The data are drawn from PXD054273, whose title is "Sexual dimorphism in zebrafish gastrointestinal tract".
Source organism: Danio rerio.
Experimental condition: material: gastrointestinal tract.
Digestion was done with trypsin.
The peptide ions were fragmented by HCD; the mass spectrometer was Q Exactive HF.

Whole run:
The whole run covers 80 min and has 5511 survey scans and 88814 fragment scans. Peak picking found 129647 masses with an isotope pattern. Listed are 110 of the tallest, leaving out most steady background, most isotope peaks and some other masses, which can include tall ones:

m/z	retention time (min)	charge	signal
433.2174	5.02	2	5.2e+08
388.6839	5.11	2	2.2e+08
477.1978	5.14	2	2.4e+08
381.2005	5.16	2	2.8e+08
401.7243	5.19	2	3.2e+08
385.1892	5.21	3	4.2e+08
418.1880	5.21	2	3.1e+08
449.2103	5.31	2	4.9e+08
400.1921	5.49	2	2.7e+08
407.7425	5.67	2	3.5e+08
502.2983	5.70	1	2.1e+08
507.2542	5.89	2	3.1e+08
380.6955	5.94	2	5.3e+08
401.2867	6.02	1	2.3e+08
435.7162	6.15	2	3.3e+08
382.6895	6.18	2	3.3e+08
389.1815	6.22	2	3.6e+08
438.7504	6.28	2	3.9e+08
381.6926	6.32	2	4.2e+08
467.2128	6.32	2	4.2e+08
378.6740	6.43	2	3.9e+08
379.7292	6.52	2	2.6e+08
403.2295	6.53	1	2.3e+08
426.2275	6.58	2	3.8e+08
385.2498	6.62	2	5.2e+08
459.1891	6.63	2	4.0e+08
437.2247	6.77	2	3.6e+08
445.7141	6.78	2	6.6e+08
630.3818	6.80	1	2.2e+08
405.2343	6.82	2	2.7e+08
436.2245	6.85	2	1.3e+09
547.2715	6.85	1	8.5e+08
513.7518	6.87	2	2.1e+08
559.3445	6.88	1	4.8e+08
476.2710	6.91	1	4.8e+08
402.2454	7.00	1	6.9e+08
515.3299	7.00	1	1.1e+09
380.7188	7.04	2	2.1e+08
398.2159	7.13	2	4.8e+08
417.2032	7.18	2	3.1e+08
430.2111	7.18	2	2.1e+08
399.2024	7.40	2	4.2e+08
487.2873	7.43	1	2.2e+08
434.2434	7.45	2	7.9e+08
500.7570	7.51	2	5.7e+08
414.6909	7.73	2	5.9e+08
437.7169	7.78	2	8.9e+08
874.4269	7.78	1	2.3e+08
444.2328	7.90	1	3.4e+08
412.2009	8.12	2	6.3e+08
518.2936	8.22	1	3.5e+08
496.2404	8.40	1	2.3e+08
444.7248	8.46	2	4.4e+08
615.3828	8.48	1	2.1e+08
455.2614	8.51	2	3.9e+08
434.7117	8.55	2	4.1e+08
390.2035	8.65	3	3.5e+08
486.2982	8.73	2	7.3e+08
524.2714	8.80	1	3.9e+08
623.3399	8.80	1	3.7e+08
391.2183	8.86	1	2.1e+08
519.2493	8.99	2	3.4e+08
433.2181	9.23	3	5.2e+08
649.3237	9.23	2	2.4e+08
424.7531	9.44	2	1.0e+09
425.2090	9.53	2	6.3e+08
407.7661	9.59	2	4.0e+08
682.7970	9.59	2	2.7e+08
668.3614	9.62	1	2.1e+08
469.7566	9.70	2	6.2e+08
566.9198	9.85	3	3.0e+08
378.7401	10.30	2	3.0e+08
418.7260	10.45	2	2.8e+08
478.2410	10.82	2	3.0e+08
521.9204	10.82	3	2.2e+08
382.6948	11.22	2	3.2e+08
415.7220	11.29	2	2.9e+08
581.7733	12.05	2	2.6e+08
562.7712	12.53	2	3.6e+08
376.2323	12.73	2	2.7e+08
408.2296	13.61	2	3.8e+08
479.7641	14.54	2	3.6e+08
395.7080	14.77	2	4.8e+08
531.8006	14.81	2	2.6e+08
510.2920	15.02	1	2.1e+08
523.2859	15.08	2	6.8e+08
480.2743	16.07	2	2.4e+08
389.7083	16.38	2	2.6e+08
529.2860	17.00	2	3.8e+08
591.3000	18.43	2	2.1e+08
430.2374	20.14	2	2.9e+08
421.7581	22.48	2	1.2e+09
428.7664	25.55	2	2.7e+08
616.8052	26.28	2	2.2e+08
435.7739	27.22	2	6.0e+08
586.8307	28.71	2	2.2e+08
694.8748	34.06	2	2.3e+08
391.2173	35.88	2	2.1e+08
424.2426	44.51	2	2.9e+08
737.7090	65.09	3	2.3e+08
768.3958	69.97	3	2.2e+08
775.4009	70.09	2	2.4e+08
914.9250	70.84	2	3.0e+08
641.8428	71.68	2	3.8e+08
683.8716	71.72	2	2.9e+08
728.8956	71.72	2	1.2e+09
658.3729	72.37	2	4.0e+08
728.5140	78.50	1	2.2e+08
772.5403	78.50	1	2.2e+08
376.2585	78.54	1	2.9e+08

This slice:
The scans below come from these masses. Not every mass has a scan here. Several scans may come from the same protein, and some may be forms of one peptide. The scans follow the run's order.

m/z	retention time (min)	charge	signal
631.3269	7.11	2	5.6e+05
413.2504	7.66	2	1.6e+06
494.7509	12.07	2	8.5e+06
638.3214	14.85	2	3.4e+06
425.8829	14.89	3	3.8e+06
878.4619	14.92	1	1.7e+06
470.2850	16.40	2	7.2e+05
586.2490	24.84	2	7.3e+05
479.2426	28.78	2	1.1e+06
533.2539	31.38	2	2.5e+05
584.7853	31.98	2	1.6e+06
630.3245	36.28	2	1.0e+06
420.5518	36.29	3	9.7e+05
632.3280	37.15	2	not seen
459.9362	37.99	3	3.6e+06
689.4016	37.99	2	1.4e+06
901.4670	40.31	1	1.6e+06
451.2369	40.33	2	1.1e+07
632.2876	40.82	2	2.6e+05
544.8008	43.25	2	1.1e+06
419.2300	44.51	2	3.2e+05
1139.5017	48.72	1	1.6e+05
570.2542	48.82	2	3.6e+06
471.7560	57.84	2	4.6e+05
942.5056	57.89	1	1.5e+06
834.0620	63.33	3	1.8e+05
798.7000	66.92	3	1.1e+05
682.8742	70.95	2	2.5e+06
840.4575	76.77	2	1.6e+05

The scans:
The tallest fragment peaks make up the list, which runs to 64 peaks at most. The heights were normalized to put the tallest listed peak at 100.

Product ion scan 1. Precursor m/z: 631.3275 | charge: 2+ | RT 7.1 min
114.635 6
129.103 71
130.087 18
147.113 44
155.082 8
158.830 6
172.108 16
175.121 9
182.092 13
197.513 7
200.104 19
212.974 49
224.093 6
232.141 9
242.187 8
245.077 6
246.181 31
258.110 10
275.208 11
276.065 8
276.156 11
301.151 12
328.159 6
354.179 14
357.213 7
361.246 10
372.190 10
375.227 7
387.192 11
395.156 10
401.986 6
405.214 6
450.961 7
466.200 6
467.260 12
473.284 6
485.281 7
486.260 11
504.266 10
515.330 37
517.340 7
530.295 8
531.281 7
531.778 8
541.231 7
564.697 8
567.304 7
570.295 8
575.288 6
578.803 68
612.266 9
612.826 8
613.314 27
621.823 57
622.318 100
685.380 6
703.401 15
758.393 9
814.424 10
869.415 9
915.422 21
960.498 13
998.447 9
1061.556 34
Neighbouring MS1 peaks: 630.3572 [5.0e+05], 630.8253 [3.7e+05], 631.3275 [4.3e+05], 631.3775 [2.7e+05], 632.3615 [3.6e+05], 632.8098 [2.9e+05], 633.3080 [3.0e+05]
Interpretation: QATEQAKEEVK as its M+1 isotope 99%
Source protein: Elongation factor 1-gamma (eef1g, Q6PE25)
Identified fragments: 622.32 (precursor-NH3 2+); 129.10 (y1-H2O); 621.82 (precursor-H2O 2+); 147.11 (y1); 1061.56 (y9); 246.18 (y2); 200.10 (b2); 130.09 (y1-NH3); 172.11 (a2); 703.40 (y6); 960.50 (y8); 182.09 (b2-H2O); 301.15 (b3); 486.26 (y4-H2O); 387.19 (internal KEE); 258.11 (internal EQ); 504.27 (y4); 814.42 (y7-NH3); 612.27 (b6-NH3); 998.45 (b9-NH3); 869.42 (b8-NH3); 531.78 (y9 2+ isotope); 357.21 (y3-H2O); 531.28 (y9 2+); 541.23 (b5-NH3); 375.23 (y3); 685.38 (y6-H2O)

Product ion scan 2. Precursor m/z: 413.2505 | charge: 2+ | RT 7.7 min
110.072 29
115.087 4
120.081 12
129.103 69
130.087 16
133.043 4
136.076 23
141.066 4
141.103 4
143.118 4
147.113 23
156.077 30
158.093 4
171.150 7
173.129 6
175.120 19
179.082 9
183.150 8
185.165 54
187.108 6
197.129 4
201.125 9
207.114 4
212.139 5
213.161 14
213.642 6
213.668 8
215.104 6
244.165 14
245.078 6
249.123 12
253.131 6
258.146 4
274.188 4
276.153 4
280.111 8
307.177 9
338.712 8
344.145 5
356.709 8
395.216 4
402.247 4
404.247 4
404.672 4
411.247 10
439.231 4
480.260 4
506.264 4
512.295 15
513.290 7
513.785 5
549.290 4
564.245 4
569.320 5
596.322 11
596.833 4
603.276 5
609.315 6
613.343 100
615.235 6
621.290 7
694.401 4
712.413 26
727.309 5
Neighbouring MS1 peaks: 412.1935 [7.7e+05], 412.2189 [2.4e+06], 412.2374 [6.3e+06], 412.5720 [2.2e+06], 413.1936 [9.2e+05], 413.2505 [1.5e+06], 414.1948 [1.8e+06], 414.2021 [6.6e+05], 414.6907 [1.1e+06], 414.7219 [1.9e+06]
Interpretation: IVTTHVR 95%
Source protein: dynamin GTPase (dnm2b, Q6P122)
Identified fragments: 613.34 (y5); 185.17 (a2); 110.07 (immonium H); 712.41 (y6); 175.12 (y1); 512.30 (y4); 213.16 (b2); 596.32 (y5-NH3); 411.25 (y3); 307.18 (y5 2+); 201.13 (internal VT); 356.71 (y6 2+); 173.13 (internal VT-CO); 274.19 (y2); 404.25 (precursor-H2O 2+); 439.23 (internal VTTH); 694.40 (y6-H2O); 158.09 (y1-NH3)

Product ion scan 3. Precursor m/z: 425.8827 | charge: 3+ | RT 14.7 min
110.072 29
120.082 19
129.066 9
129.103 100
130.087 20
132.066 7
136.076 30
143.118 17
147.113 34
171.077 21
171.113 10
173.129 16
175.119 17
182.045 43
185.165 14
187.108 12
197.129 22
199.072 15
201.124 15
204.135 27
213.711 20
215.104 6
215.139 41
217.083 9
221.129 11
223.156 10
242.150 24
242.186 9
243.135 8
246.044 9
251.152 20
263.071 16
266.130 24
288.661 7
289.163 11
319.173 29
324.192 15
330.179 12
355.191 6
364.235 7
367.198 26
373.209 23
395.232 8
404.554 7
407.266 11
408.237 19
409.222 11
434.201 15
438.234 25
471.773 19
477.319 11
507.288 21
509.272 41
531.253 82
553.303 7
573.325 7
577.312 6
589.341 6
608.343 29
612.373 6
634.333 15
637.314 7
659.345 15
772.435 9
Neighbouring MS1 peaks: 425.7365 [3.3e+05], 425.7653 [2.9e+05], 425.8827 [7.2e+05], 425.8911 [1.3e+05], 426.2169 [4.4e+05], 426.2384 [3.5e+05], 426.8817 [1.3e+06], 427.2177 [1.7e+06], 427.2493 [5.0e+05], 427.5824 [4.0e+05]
Interpretation: DM[Oxidation]AGLLKPDSGR 99%
Source protein: Pyruvate carboxylase (pcxa, A0A0R4IFJ4)
Identified fragments: 531.25 (y5); 319.17 (y3); 266.13 (y5 2+); 242.15 (internal AGL); 507.29 (y10 2+); 471.77 (y9 2+); 175.12 (y1); 263.07 (b2); 199.07 (b2-CH4SO); 434.20 (y4); 659.35 (y6); 330.18 (y6 2+); 772.44 (y7); 404.55 (precursor-CH4SO 3+); 553.30 (b6-CH4SO)

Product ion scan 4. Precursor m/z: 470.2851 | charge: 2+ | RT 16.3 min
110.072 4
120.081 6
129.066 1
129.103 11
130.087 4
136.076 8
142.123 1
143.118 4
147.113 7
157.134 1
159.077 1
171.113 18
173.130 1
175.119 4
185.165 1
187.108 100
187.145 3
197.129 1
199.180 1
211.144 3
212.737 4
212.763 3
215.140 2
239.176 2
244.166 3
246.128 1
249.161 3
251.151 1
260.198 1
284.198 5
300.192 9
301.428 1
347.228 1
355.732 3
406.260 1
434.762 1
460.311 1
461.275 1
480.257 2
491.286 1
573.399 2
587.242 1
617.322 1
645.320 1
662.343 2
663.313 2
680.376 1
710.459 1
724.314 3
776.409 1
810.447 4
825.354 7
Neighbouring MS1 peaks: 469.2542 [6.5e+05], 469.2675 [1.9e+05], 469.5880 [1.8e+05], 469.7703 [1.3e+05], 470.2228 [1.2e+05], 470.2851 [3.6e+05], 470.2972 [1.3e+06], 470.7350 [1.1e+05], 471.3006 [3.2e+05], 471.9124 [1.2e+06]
Interpretation: AGTHILSIK 90%
Source protein: a variant or close relative of Pyruvate carboxylase (pcxa, A0A0R4IFJ4)
Identified fragments: 129.10 (y1-H2O); 147.11 (y1); 110.07 (immonium H); 130.09 (y1-NH3); 355.73 (y6 2+); 480.26 (b5); 573.40 (y5); 460.31 (y4); 461.28 (precursor-H2O 2+); 680.38 (b7); 710.46 (y6); 129.07 (b2); 347.23 (y3); 406.26 (y7 2+); 260.20 (y2); 434.76 (y8 2+)

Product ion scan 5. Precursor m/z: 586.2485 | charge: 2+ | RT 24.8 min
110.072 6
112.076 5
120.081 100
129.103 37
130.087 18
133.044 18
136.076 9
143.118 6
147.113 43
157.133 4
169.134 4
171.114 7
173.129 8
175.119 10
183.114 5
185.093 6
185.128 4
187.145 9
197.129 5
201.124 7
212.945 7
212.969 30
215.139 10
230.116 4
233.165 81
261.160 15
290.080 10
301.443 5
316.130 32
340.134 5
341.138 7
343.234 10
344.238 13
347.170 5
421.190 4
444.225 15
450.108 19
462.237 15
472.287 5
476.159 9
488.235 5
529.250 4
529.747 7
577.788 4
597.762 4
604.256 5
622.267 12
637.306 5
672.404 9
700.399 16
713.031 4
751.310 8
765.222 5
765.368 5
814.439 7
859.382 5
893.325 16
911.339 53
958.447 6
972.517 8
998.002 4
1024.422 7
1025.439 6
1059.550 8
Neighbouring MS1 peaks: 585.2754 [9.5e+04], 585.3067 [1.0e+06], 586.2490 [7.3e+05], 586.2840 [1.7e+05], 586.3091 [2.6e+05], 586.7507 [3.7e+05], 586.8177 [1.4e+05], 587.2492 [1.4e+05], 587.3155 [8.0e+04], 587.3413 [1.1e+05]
Interpretation: FLC[Carbamidomethyl]EC[Carbamidomethyl]PW[Dioxidation]K 90%
Source protein: Pyruvate carboxylase (pcxa, A0A0R4IFJ4)
Identified fragments: 120.08 (immonium F); 233.17 (a2); 911.34 (y6); 147.11 (y1); 129.10 (y1-H2O); 316.13 (internal PW[Dioxidation]); 133.04 (immonium C(cam)); 130.09 (y1-NH3); 893.33 (y6-H2O); 444.23 (y3-H2O); 261.16 (b2); 462.24 (y3); 622.27 (y4); 290.08 (internal C[Carbamidomethyl]E); 476.16 (internal C[Carbamidomethyl]PW[Dioxidation]); 751.31 (y5); 1024.42 (y7); 604.26 (y4-H2O); 347.17 (y2-H2O); 421.19 (b3)

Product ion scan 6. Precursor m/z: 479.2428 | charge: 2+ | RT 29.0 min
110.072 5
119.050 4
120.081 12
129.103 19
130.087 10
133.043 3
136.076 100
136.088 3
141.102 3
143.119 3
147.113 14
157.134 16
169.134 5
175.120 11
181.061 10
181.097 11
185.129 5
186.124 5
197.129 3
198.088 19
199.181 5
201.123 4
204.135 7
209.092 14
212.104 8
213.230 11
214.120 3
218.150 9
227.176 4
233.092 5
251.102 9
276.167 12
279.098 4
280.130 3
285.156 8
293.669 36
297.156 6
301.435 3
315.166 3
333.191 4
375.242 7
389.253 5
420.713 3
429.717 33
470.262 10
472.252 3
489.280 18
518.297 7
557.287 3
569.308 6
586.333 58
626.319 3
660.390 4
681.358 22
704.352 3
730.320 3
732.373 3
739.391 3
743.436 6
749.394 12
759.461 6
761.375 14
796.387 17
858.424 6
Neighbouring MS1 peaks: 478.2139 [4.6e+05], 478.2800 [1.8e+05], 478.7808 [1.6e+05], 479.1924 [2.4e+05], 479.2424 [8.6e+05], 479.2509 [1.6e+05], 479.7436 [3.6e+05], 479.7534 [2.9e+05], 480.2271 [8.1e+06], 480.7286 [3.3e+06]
Interpretation: [Gln->pyro-Glu]-QPYPNVTR 99%
Source protein: Elongation factor 1-gamma (eef1g, Q6PE25)
Identified fragments: 136.08 (immonium Y); 586.33 (y5); 293.67 (y5 2+); 489.28 (y4); 209.09 (b2); 276.17 (y2); 749.39 (y6); 175.12 (y1); 181.10 (a2); 212.10 (internal PN); 285.16 (y5-NH3 2+); 297.16 (internal NVT-H2O); 569.31 (y5-NH3); 186.12 (internal NV-CO); 201.12 (internal VT); 315.17 (internal NVT); 732.37 (y6-NH3); 472.25 (y4-NH3); 214.12 (internal NV)

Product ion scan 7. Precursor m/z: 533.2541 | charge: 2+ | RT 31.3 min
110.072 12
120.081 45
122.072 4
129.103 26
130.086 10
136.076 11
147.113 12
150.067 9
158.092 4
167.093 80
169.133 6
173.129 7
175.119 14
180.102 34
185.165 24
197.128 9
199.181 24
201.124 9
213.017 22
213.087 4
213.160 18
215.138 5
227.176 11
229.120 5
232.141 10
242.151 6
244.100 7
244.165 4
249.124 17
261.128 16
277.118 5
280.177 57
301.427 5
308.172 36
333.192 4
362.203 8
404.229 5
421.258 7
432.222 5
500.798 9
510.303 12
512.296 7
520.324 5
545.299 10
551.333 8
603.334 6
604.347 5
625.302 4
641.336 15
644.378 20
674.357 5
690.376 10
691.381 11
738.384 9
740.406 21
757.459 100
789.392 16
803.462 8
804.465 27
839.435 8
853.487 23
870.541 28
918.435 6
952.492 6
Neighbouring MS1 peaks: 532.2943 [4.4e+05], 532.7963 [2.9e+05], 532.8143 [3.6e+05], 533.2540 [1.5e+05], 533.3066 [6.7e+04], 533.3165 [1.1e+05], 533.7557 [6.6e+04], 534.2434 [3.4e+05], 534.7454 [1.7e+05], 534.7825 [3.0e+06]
Interpretation: FEDAAGAAWK 90%
Source protein: N(4)-(Beta-N-acetylglucosaminyl)-L-asparaginase (aga, A8KC00)
Identified fragments: 120.08 (immonium F); 129.10 (y1-H2O); 249.12 (a2); 789.39 (y8); 147.11 (y1); 130.09 (y1-NH3); 918.44 (y9); 277.12 (b2); 404.23 (y3); 674.36 (y7); 333.19 (y2)

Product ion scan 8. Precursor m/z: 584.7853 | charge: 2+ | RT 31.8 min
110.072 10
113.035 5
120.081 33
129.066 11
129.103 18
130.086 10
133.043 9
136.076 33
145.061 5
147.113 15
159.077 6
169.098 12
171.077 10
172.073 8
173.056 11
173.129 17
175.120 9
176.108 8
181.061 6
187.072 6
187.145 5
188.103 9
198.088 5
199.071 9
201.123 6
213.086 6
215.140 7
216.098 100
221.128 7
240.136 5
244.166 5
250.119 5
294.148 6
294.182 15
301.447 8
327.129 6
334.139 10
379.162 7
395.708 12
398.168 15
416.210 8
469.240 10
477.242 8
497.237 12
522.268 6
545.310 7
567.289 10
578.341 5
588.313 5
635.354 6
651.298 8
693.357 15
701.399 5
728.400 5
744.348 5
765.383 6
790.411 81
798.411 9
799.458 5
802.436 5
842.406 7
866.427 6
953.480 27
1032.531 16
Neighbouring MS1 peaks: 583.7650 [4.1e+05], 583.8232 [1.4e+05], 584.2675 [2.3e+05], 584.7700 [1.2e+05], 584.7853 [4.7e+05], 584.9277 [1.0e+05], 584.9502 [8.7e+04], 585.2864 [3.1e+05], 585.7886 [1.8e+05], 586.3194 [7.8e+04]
Interpretation: TNYPDNAVFK 99%
Source protein: Pyruvate carboxylase (pcxa, A0A0R4IFJ4)
Identified fragments: 216.10 (b2); 790.41 (y7); 136.08 (immonium Y); 120.08 (immonium F); 953.48 (y8); 129.10 (y1-H2O); 147.11 (y1); 294.18 (y2); 398.17 (internal PDNA); 693.36 (y6); 395.71 (y7 2+); 497.24 (internal PDNAV); 130.09 (y1-NH3); 199.07 (b2-NH3); 188.10 (a2); 477.24 (y8 2+); 379.16 (b3); 327.13 (internal PDN); 213.09 (internal PD); 198.09 (b2-H2O)

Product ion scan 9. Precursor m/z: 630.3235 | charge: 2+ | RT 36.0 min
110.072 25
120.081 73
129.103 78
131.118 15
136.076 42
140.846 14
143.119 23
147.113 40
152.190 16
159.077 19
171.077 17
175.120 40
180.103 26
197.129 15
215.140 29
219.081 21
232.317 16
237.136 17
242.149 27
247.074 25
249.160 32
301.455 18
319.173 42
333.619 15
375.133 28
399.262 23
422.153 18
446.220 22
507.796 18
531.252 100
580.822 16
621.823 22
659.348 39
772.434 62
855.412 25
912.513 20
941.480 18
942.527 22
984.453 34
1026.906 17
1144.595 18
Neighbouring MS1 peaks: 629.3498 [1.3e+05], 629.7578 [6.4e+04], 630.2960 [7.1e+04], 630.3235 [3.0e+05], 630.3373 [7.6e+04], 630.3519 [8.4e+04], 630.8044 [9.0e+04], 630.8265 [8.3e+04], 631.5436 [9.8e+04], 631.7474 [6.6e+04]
Against scan 3, this peptide measures about 15.99 Da lighter. Recurring here: scan 3's y1, y3, y5, y6 and y7. Moved by the same mass: that scan's b2 to 247.07.
Interpretation: DMAGLLKPDSGR 99%
Source protein: Pyruvate carboxylase (pcxa, A0A0R4IFJ4)
Identified fragments: 531.25 (y5); 772.43 (y7); 319.17 (y3); 175.12 (y1); 659.35 (y6); 375.13 (b4); 242.15 (internal AGL); 247.07 (b2); 942.53 (y9); 219.08 (a2); 941.48 (b9)

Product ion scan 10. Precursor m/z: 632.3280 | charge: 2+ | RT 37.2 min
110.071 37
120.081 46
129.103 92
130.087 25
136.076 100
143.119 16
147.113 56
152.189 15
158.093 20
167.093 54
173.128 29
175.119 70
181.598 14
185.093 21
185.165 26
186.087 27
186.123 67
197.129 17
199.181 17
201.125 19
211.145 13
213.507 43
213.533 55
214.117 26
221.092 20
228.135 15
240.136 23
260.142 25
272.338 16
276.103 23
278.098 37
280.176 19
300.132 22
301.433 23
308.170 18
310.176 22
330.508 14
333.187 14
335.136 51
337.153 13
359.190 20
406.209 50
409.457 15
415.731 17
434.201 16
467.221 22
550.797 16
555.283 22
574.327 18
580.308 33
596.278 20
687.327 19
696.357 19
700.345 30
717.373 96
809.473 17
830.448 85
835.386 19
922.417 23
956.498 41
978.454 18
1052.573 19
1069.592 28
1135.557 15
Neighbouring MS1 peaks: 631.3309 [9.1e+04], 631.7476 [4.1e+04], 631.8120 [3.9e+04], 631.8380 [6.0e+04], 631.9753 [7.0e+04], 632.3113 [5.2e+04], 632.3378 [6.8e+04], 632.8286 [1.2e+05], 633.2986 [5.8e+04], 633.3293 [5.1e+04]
Interpretation: YGNVIHLYER 99%
Source protein: Pyruvate carboxylase (pcxa, A0A0R4IFJ4)
Identified fragments: 136.08 (immonium Y); 717.37 (y5); 830.45 (y6); 175.12 (y1); 335.14 (b3); 406.21 (a4); 110.07 (immonium H); 580.31 (y4); 700.35 (y5-NH3); 467.22 (y3); 221.09 (b2); 158.09 (y1-NH3); 359.19 (y5 2+); 415.73 (y6 2+); 434.20 (b4); 550.80 (y9 2+)

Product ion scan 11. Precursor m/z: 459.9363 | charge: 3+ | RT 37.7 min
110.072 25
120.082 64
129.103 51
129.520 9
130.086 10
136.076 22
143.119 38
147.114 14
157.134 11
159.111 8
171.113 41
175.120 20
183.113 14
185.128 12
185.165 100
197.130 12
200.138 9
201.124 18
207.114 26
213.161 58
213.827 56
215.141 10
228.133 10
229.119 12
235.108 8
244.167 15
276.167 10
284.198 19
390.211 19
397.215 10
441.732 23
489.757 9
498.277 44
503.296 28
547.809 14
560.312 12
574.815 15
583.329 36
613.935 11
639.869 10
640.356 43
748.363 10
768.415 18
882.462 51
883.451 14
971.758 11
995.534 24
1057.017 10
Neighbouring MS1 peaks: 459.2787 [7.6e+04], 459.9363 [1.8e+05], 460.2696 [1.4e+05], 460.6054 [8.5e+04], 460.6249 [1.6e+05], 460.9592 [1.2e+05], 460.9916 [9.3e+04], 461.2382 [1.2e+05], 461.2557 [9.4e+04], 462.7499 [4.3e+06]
Interpretation: VLAVLNQHLNTR 99%
Source protein: Elongation factor 1-gamma (eef1g, Q6PE25)
Identified fragments: 185.17 (a2); 213.16 (b2); 882.46 (y7); 498.28 (y8 2+); 640.36 (y5); 171.11 (internal AV); 143.12 (internal AV-CO); 583.33 (y10 2+); 503.30 (y4); 110.07 (immonium H); 995.53 (y8); 441.73 (y7 2+); 175.12 (y1); 284.20 (b3); 390.21 (y3); 768.42 (y6); 574.82 (y10-NH3 2+); 547.81 (y9 2+); 185.13 (internal LA); 157.13 (internal LA-CO); 639.87 (y11 2+); 276.17 (y2); 228.13 (internal LN); 489.76 (y8-NH3 2+); 200.14 (internal LN-CO)

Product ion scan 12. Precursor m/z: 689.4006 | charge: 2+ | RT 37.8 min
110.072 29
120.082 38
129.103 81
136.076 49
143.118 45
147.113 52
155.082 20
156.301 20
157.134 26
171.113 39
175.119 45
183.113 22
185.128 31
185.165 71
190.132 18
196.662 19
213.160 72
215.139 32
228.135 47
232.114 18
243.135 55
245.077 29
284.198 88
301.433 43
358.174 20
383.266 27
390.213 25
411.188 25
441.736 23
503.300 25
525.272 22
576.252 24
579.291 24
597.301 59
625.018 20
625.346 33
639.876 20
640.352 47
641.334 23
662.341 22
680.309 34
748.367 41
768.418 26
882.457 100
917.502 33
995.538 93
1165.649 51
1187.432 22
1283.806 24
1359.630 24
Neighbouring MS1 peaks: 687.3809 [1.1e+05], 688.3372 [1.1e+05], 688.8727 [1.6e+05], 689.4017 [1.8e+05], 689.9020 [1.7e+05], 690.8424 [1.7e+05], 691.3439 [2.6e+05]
Same neutral mass as scan 11, at another charge and at about the same time. Recurring here: that scan's y3, y4, y5, y6, y7, y7 2+, y8 and y11 2+.
Interpretation: VLAVLNQHLNTR 99%
Source protein: Elongation factor 1-gamma (eef1g, Q6PE25)
Identified fragments: 882.46 (y7); 995.54 (y8); 284.20 (b3); 213.16 (b2); 185.17 (a2); 1165.65 (y10); 640.35 (y5); 175.12 (y1); 110.07 (immonium H); 383.27 (b4); 768.42 (y6); 503.30 (y4); 390.21 (y3); 441.74 (y7 2+); 639.88 (y11 2+)

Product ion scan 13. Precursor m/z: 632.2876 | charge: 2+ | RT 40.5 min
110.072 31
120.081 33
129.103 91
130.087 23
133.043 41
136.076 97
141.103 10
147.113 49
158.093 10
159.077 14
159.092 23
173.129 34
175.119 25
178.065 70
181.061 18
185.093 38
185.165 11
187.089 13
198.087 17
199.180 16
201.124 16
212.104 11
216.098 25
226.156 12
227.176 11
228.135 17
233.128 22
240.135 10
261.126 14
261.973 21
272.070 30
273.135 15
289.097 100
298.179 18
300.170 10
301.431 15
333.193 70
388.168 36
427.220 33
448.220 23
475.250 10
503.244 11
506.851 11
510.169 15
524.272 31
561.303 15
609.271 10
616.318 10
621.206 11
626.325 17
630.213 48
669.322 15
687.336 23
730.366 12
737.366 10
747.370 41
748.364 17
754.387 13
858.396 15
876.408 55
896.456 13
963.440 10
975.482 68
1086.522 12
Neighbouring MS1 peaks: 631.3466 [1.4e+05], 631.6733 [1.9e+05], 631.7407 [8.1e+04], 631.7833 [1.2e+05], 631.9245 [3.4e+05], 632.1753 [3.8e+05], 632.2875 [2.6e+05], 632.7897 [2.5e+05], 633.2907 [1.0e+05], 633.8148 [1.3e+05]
Interpretation: C[Carbamidomethyl]QVEGEIDWK 99%
Source protein: Transmembrane 4 L six family member 5 (tm4sf5, Q6DHT3)
Identified fragments: 289.10 (b2); 129.10 (y1-H2O); 333.19 (y2); 975.48 (y8); 876.41 (y7); 147.11 (y1); 133.04 (a1); 747.37 (y6); 388.17 (b3); 272.07 (b2-NH3); 130.09 (y1-NH3); 448.22 (y3); 159.09 (immonium W); 561.30 (y4); 858.40 (y7-H2O); 1086.52 (y9-NH3)

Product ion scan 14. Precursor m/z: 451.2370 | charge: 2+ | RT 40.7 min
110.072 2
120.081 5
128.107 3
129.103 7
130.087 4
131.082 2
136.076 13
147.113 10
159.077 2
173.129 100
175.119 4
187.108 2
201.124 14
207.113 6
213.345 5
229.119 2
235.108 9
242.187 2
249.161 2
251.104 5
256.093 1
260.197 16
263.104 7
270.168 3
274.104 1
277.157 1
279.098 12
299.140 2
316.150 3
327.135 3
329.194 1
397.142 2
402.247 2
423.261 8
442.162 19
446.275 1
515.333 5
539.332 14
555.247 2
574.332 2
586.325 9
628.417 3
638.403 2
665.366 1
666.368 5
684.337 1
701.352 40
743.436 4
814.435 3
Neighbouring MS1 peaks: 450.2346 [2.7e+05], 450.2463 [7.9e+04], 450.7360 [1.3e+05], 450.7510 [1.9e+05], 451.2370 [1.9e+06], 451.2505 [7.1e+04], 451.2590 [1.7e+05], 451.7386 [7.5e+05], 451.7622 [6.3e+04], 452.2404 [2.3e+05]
Interpretation: SLDYYLK 99%
Source protein: Pyruvate carboxylase (pcxa, A0A0R4IFJ4)
Identified fragments: 173.13 (a2); 701.35 (y5); 442.16 (internal DYY); 260.20 (y2); 201.12 (b2); 136.08 (immonium Y); 279.10 (internal DY); 147.11 (y1); 586.33 (y4); 423.26 (y3); 129.10 (y1-H2O); 251.10 (internal DY-CO); 130.09 (y1-NH3); 814.44 (y6); 316.15 (b3); 327.14 (internal YY); 249.16 (internal YL-CO); 555.25 (internal LDYY); 242.19 (y2-H2O); 229.12 (internal LD); 299.14 (internal YY-CO); 277.16 (internal YL)

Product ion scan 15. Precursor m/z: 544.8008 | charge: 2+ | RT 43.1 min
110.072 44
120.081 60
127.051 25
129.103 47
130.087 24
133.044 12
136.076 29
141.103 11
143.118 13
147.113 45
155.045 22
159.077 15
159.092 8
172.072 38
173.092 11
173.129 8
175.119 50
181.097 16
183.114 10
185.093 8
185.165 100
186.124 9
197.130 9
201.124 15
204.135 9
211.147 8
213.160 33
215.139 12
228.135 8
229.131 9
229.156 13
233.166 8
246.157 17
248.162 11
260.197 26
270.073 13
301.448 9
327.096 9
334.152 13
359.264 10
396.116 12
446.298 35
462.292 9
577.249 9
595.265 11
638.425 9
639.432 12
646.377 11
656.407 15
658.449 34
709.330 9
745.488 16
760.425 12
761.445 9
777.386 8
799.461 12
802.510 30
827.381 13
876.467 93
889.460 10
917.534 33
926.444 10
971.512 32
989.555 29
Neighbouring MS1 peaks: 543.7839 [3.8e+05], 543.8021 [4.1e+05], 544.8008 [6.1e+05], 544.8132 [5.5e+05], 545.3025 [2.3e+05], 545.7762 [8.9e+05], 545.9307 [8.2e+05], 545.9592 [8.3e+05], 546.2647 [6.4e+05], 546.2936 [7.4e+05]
Interpretation: GNDGSLVSVLK 99%
Source protein: Vacuolar ATPase assembly integral membrane protein vma21 (vma21, B8JLV7)
Identified fragments: 129.10 (y1-H2O); 147.11 (y1); 172.07 (b2); 446.30 (y4); 658.45 (y6); 917.53 (y9); 802.51 (y8); 260.20 (y2); 130.09 (y1-NH3); 155.05 (b2-NH3); 745.49 (y7); 270.07 (b3-NH3); 359.26 (y3); 327.10 (b4-NH3)

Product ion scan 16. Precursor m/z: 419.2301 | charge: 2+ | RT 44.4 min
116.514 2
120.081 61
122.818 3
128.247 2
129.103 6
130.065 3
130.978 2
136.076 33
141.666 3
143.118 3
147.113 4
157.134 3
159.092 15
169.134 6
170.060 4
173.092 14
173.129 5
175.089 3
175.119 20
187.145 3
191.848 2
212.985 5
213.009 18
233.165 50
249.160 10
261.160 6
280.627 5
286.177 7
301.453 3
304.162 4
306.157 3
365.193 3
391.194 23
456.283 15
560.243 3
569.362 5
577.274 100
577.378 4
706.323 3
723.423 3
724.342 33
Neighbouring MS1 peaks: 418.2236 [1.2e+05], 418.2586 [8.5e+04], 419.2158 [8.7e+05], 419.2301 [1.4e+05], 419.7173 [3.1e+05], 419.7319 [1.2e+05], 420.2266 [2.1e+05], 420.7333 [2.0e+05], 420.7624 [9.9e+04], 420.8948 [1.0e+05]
Interpretation: unassigned

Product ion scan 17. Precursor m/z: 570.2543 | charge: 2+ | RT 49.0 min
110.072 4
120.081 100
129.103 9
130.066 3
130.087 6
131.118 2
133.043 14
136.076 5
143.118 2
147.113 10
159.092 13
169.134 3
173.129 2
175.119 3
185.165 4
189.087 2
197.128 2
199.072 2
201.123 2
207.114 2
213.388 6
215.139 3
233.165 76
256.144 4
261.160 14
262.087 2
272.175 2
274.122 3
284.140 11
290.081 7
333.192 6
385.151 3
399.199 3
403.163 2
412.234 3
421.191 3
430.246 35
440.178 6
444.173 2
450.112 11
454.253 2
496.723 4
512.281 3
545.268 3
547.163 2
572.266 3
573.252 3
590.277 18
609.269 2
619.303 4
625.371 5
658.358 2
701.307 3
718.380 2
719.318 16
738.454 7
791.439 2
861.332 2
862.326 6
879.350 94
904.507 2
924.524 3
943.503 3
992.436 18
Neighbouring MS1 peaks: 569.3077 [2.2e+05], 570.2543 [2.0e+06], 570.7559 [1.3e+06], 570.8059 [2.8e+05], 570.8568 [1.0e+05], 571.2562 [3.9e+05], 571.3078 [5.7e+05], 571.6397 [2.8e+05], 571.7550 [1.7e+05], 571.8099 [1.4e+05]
Against scan 5, this peptide measures about 31.99 Da lighter. Shared peaks include that scan's b2, b3 and y1. Moved by the same mass: scan 5's y3 to 430.25, y4 to 590.28, y5 to 719.32, y6 to 879.35, y7 to 992.44.
Interpretation: FLC[Carbamidomethyl]EC[Carbamidomethyl]PWK 99%
Source protein: Pyruvate carboxylase (pcxa, A0A0R4IFJ4)
Identified fragments: 120.08 (immonium F); 879.35 (y6); 233.17 (a2); 430.25 (y3); 590.28 (y4); 992.44 (y7); 719.32 (y5); 133.04 (immonium C(cam)); 261.16 (b2); 159.09 (immonium W); 284.14 (internal PW); 450.11 (internal C[Carbamidomethyl]EC[Carbamidomethyl]); 147.11 (y1); 129.10 (y1-H2O); 290.08 (internal C[Carbamidomethyl]E); 862.33 (y6-NH3); 333.19 (y2); 130.09 (y1-NH3); 440.18 (y6 2+); 256.14 (internal PW-CO); 496.72 (y7 2+); 421.19 (b3); 701.31 (y5-H2O); 274.12 (internal LC[Carbamidomethyl]); 572.27 (y4-H2O); 412.23 (y3-H2O); 573.25 (y4-NH3); 861.33 (y6-H2O); 262.09 (internal C[Carbamidomethyl]E-CO); 444.17 (internal C[Carbamidomethyl]PW); 547.16 (internal C[Carbamidomethyl]EC[Carbamidomethyl]P)
Apparently also in the isolation window: DTWLIIHDK [z=2] - 399.20 (y3); 403.16 (b3); 512.28 (y4); 625.37 (y5); 738.45 (y6)

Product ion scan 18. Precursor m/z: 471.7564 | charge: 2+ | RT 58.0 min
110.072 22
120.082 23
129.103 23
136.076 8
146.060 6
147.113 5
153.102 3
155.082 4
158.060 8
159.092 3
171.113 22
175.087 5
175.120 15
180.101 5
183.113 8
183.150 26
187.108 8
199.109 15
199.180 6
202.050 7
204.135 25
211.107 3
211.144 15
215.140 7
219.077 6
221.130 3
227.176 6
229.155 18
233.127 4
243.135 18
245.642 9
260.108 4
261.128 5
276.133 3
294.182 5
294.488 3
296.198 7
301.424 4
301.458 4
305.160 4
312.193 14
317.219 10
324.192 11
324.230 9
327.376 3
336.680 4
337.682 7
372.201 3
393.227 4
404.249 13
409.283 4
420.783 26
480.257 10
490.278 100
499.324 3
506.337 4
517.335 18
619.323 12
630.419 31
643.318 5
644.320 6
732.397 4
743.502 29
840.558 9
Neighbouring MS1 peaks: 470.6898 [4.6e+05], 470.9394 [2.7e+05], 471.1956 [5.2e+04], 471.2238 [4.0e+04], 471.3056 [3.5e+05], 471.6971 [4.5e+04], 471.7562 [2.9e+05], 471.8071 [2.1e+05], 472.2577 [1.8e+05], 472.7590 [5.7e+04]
Interpretation: [Gln->pyro-Glu]-QVLEPAFR 98%
Source protein: Elongation factor 1-gamma (eef1g, Q6PE25)
Identified fragments: 490.28 (y4); 120.08 (immonium F); 175.12 (y1); 619.32 (y5); 324.19 (b3); 245.64 (y4 2+); 183.11 (a2); 296.20 (a3); 305.16 (y2-NH3); 393.23 (y3); 732.40 (y6); 211.11 (b2)

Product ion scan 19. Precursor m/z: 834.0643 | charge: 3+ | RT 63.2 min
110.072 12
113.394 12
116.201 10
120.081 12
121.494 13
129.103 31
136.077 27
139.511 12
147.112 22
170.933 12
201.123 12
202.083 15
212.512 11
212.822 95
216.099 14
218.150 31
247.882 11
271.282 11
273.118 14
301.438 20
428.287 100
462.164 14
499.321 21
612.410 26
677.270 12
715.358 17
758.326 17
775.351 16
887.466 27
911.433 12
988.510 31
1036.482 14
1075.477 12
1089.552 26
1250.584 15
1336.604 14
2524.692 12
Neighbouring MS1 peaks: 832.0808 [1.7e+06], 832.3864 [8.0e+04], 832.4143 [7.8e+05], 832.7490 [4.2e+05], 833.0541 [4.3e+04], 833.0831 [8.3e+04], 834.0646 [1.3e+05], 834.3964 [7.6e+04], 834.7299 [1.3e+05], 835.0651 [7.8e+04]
Interpretation: unassigned

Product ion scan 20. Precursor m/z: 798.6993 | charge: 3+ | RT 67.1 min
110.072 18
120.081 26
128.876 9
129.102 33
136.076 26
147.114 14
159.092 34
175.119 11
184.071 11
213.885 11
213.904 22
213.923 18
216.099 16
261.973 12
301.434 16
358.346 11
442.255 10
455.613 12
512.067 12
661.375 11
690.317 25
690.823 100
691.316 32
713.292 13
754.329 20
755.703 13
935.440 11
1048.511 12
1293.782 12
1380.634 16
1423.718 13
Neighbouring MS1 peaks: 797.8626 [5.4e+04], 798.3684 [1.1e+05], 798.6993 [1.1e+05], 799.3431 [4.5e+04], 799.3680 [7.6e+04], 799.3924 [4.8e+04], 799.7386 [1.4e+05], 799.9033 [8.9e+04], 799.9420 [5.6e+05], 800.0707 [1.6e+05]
Interpretation: unassigned

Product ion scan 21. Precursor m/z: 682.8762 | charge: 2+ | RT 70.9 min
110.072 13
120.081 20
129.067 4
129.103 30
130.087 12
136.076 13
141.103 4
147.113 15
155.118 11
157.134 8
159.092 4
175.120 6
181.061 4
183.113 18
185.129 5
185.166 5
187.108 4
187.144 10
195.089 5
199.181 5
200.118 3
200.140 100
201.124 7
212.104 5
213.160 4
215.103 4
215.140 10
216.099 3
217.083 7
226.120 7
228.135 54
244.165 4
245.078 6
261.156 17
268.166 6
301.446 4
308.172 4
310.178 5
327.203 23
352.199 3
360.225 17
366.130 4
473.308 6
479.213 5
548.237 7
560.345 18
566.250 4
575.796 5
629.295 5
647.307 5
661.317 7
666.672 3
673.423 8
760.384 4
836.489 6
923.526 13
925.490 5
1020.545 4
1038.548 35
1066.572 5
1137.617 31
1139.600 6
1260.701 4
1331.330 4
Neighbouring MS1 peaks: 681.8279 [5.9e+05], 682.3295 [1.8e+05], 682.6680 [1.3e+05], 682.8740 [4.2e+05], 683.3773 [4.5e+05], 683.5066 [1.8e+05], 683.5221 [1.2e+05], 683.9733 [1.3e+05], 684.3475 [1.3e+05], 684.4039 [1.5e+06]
Interpretation: NLVDSYISIVNK 99%
Source protein: dynamin GTPase (dnm2b, Q6P122)
Identified fragments: 200.14 (a2); 228.14 (b2); 1038.55 (y9); 1137.62 (y10); 129.10 (y1-H2O); 327.20 (b3); 183.11 (internal IS-H2O); 560.35 (y5); 360.23 (y3); 261.16 (y2); 147.11 (y1); 923.53 (y8); 136.08 (immonium Y); 130.09 (y1-NH3); 673.42 (y6); 201.12 (internal IS); 836.49 (y7); 473.31 (y4); 185.17 (internal LV-CO); 310.18 (b3-NH3); 479.21 (internal DSYI); 187.11 (internal VD-CO); 1020.55 (y9-H2O); 366.13 (internal DSY); 213.16 (internal LV); 215.10 (internal VD)

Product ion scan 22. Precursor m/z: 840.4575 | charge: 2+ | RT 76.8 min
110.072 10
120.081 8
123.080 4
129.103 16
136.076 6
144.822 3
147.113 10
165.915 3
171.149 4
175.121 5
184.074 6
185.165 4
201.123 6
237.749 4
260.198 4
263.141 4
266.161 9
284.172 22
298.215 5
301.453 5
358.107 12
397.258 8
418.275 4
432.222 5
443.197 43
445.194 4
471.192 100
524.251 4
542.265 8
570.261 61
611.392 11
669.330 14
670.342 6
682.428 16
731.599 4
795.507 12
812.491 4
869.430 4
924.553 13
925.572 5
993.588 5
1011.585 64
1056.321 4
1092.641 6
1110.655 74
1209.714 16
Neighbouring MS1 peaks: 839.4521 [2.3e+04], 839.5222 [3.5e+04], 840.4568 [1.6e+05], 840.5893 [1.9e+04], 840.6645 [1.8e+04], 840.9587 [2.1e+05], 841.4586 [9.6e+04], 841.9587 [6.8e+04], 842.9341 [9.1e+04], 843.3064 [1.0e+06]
Interpretation: C[Pyro-carbamidomethyl]VDLVVSELATLIHK 70%
Source protein: dynamin GTPase (dnm2b, Q6P122), if the peptide is right
Identified fragments: 471.19 (b4); 1110.66 (y10); 1011.59 (y9); 570.26 (b5); 443.20 (a4); 284.17 (y2); 1209.71 (y11); 682.43 (y6); 129.10 (y1-H2O); 669.33 (b6); 924.55 (y8); 795.51 (y7); 358.11 (b3); 611.39 (y5); 110.07 (immonium H); 147.11 (y1); 266.16 (y2-H2O); 397.26 (y3); 542.27 (a5); 1092.64 (y10-H2O)

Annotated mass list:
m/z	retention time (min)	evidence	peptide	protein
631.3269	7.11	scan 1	QATEQAKEEVK as its M+1 isotope	eef1g
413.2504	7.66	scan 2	IVTTHVR	dnm2b
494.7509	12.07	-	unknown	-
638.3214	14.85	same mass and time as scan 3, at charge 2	DM[Oxidation]AGLLKPDSGR	pcxa
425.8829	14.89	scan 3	DM[Oxidation]AGLLKPDSGR	pcxa
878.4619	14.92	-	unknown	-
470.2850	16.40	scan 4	AGTHILSIK	a variant or close relative of pcxa
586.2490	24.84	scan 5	FLC[Carbamidomethyl]EC[Carbamidomethyl]PW[Dioxidation]K	pcxa
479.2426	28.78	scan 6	[Gln->pyro-Glu]-QPYPNVTR	eef1g
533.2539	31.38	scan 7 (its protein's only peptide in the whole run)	FEDAAGAAWK	aga (rests on one peptide)
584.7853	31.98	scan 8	TNYPDNAVFK	pcxa
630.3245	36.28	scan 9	DMAGLLKPDSGR	pcxa
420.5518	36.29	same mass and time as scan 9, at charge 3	DMAGLLKPDSGR	pcxa
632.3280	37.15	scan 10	YGNVIHLYER	pcxa
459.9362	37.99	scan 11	VLAVLNQHLNTR	eef1g
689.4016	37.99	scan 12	VLAVLNQHLNTR	eef1g
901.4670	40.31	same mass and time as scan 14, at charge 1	SLDYYLK	pcxa
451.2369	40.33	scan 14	SLDYYLK	pcxa
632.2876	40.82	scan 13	C[Carbamidomethyl]QVEGEIDWK	tm4sf5
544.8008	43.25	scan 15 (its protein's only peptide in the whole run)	GNDGSLVSVLK	vma21 (rests on one peptide)
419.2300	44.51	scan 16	unknown	-
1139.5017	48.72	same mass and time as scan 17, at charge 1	FLC[Carbamidomethyl]EC[Carbamidomethyl]PWK	pcxa
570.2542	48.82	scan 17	FLC[Carbamidomethyl]EC[Carbamidomethyl]PWK	pcxa
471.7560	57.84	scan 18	[Gln->pyro-Glu]-QVLEPAFR	eef1g
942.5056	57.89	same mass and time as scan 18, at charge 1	[Gln->pyro-Glu]-QVLEPAFR	eef1g
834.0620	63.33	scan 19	unknown	-
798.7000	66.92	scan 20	unknown	-
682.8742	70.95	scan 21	NLVDSYISIVNK	dnm2b
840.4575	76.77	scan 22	C[Pyro-carbamidomethyl]VDLVVSELATLIHK (uncertain)	dnm2b, if the peptide is right

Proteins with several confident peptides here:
- Scans 1, 6, 11, 12 and 18: 4 peptides of Elongation factor 1-gamma (eef1g, Q6PE25). These scans cover residues 126-136, 138-149 and 174-189 of its 442 residues.
- Scans 2 and 21: 2 peptides of dynamin GTPase (dnm2b, Q6P122). These scans cover residues 459-465 and 652-663 of its 856 residues. Scan 22 may belong here too.
- Scans 3, 4, 5, 8, 9, 10, 14 and 17: 6 peptides of Pyruvate carboxylase (pcxa, A0A0R4IFJ4) or of its close relatives.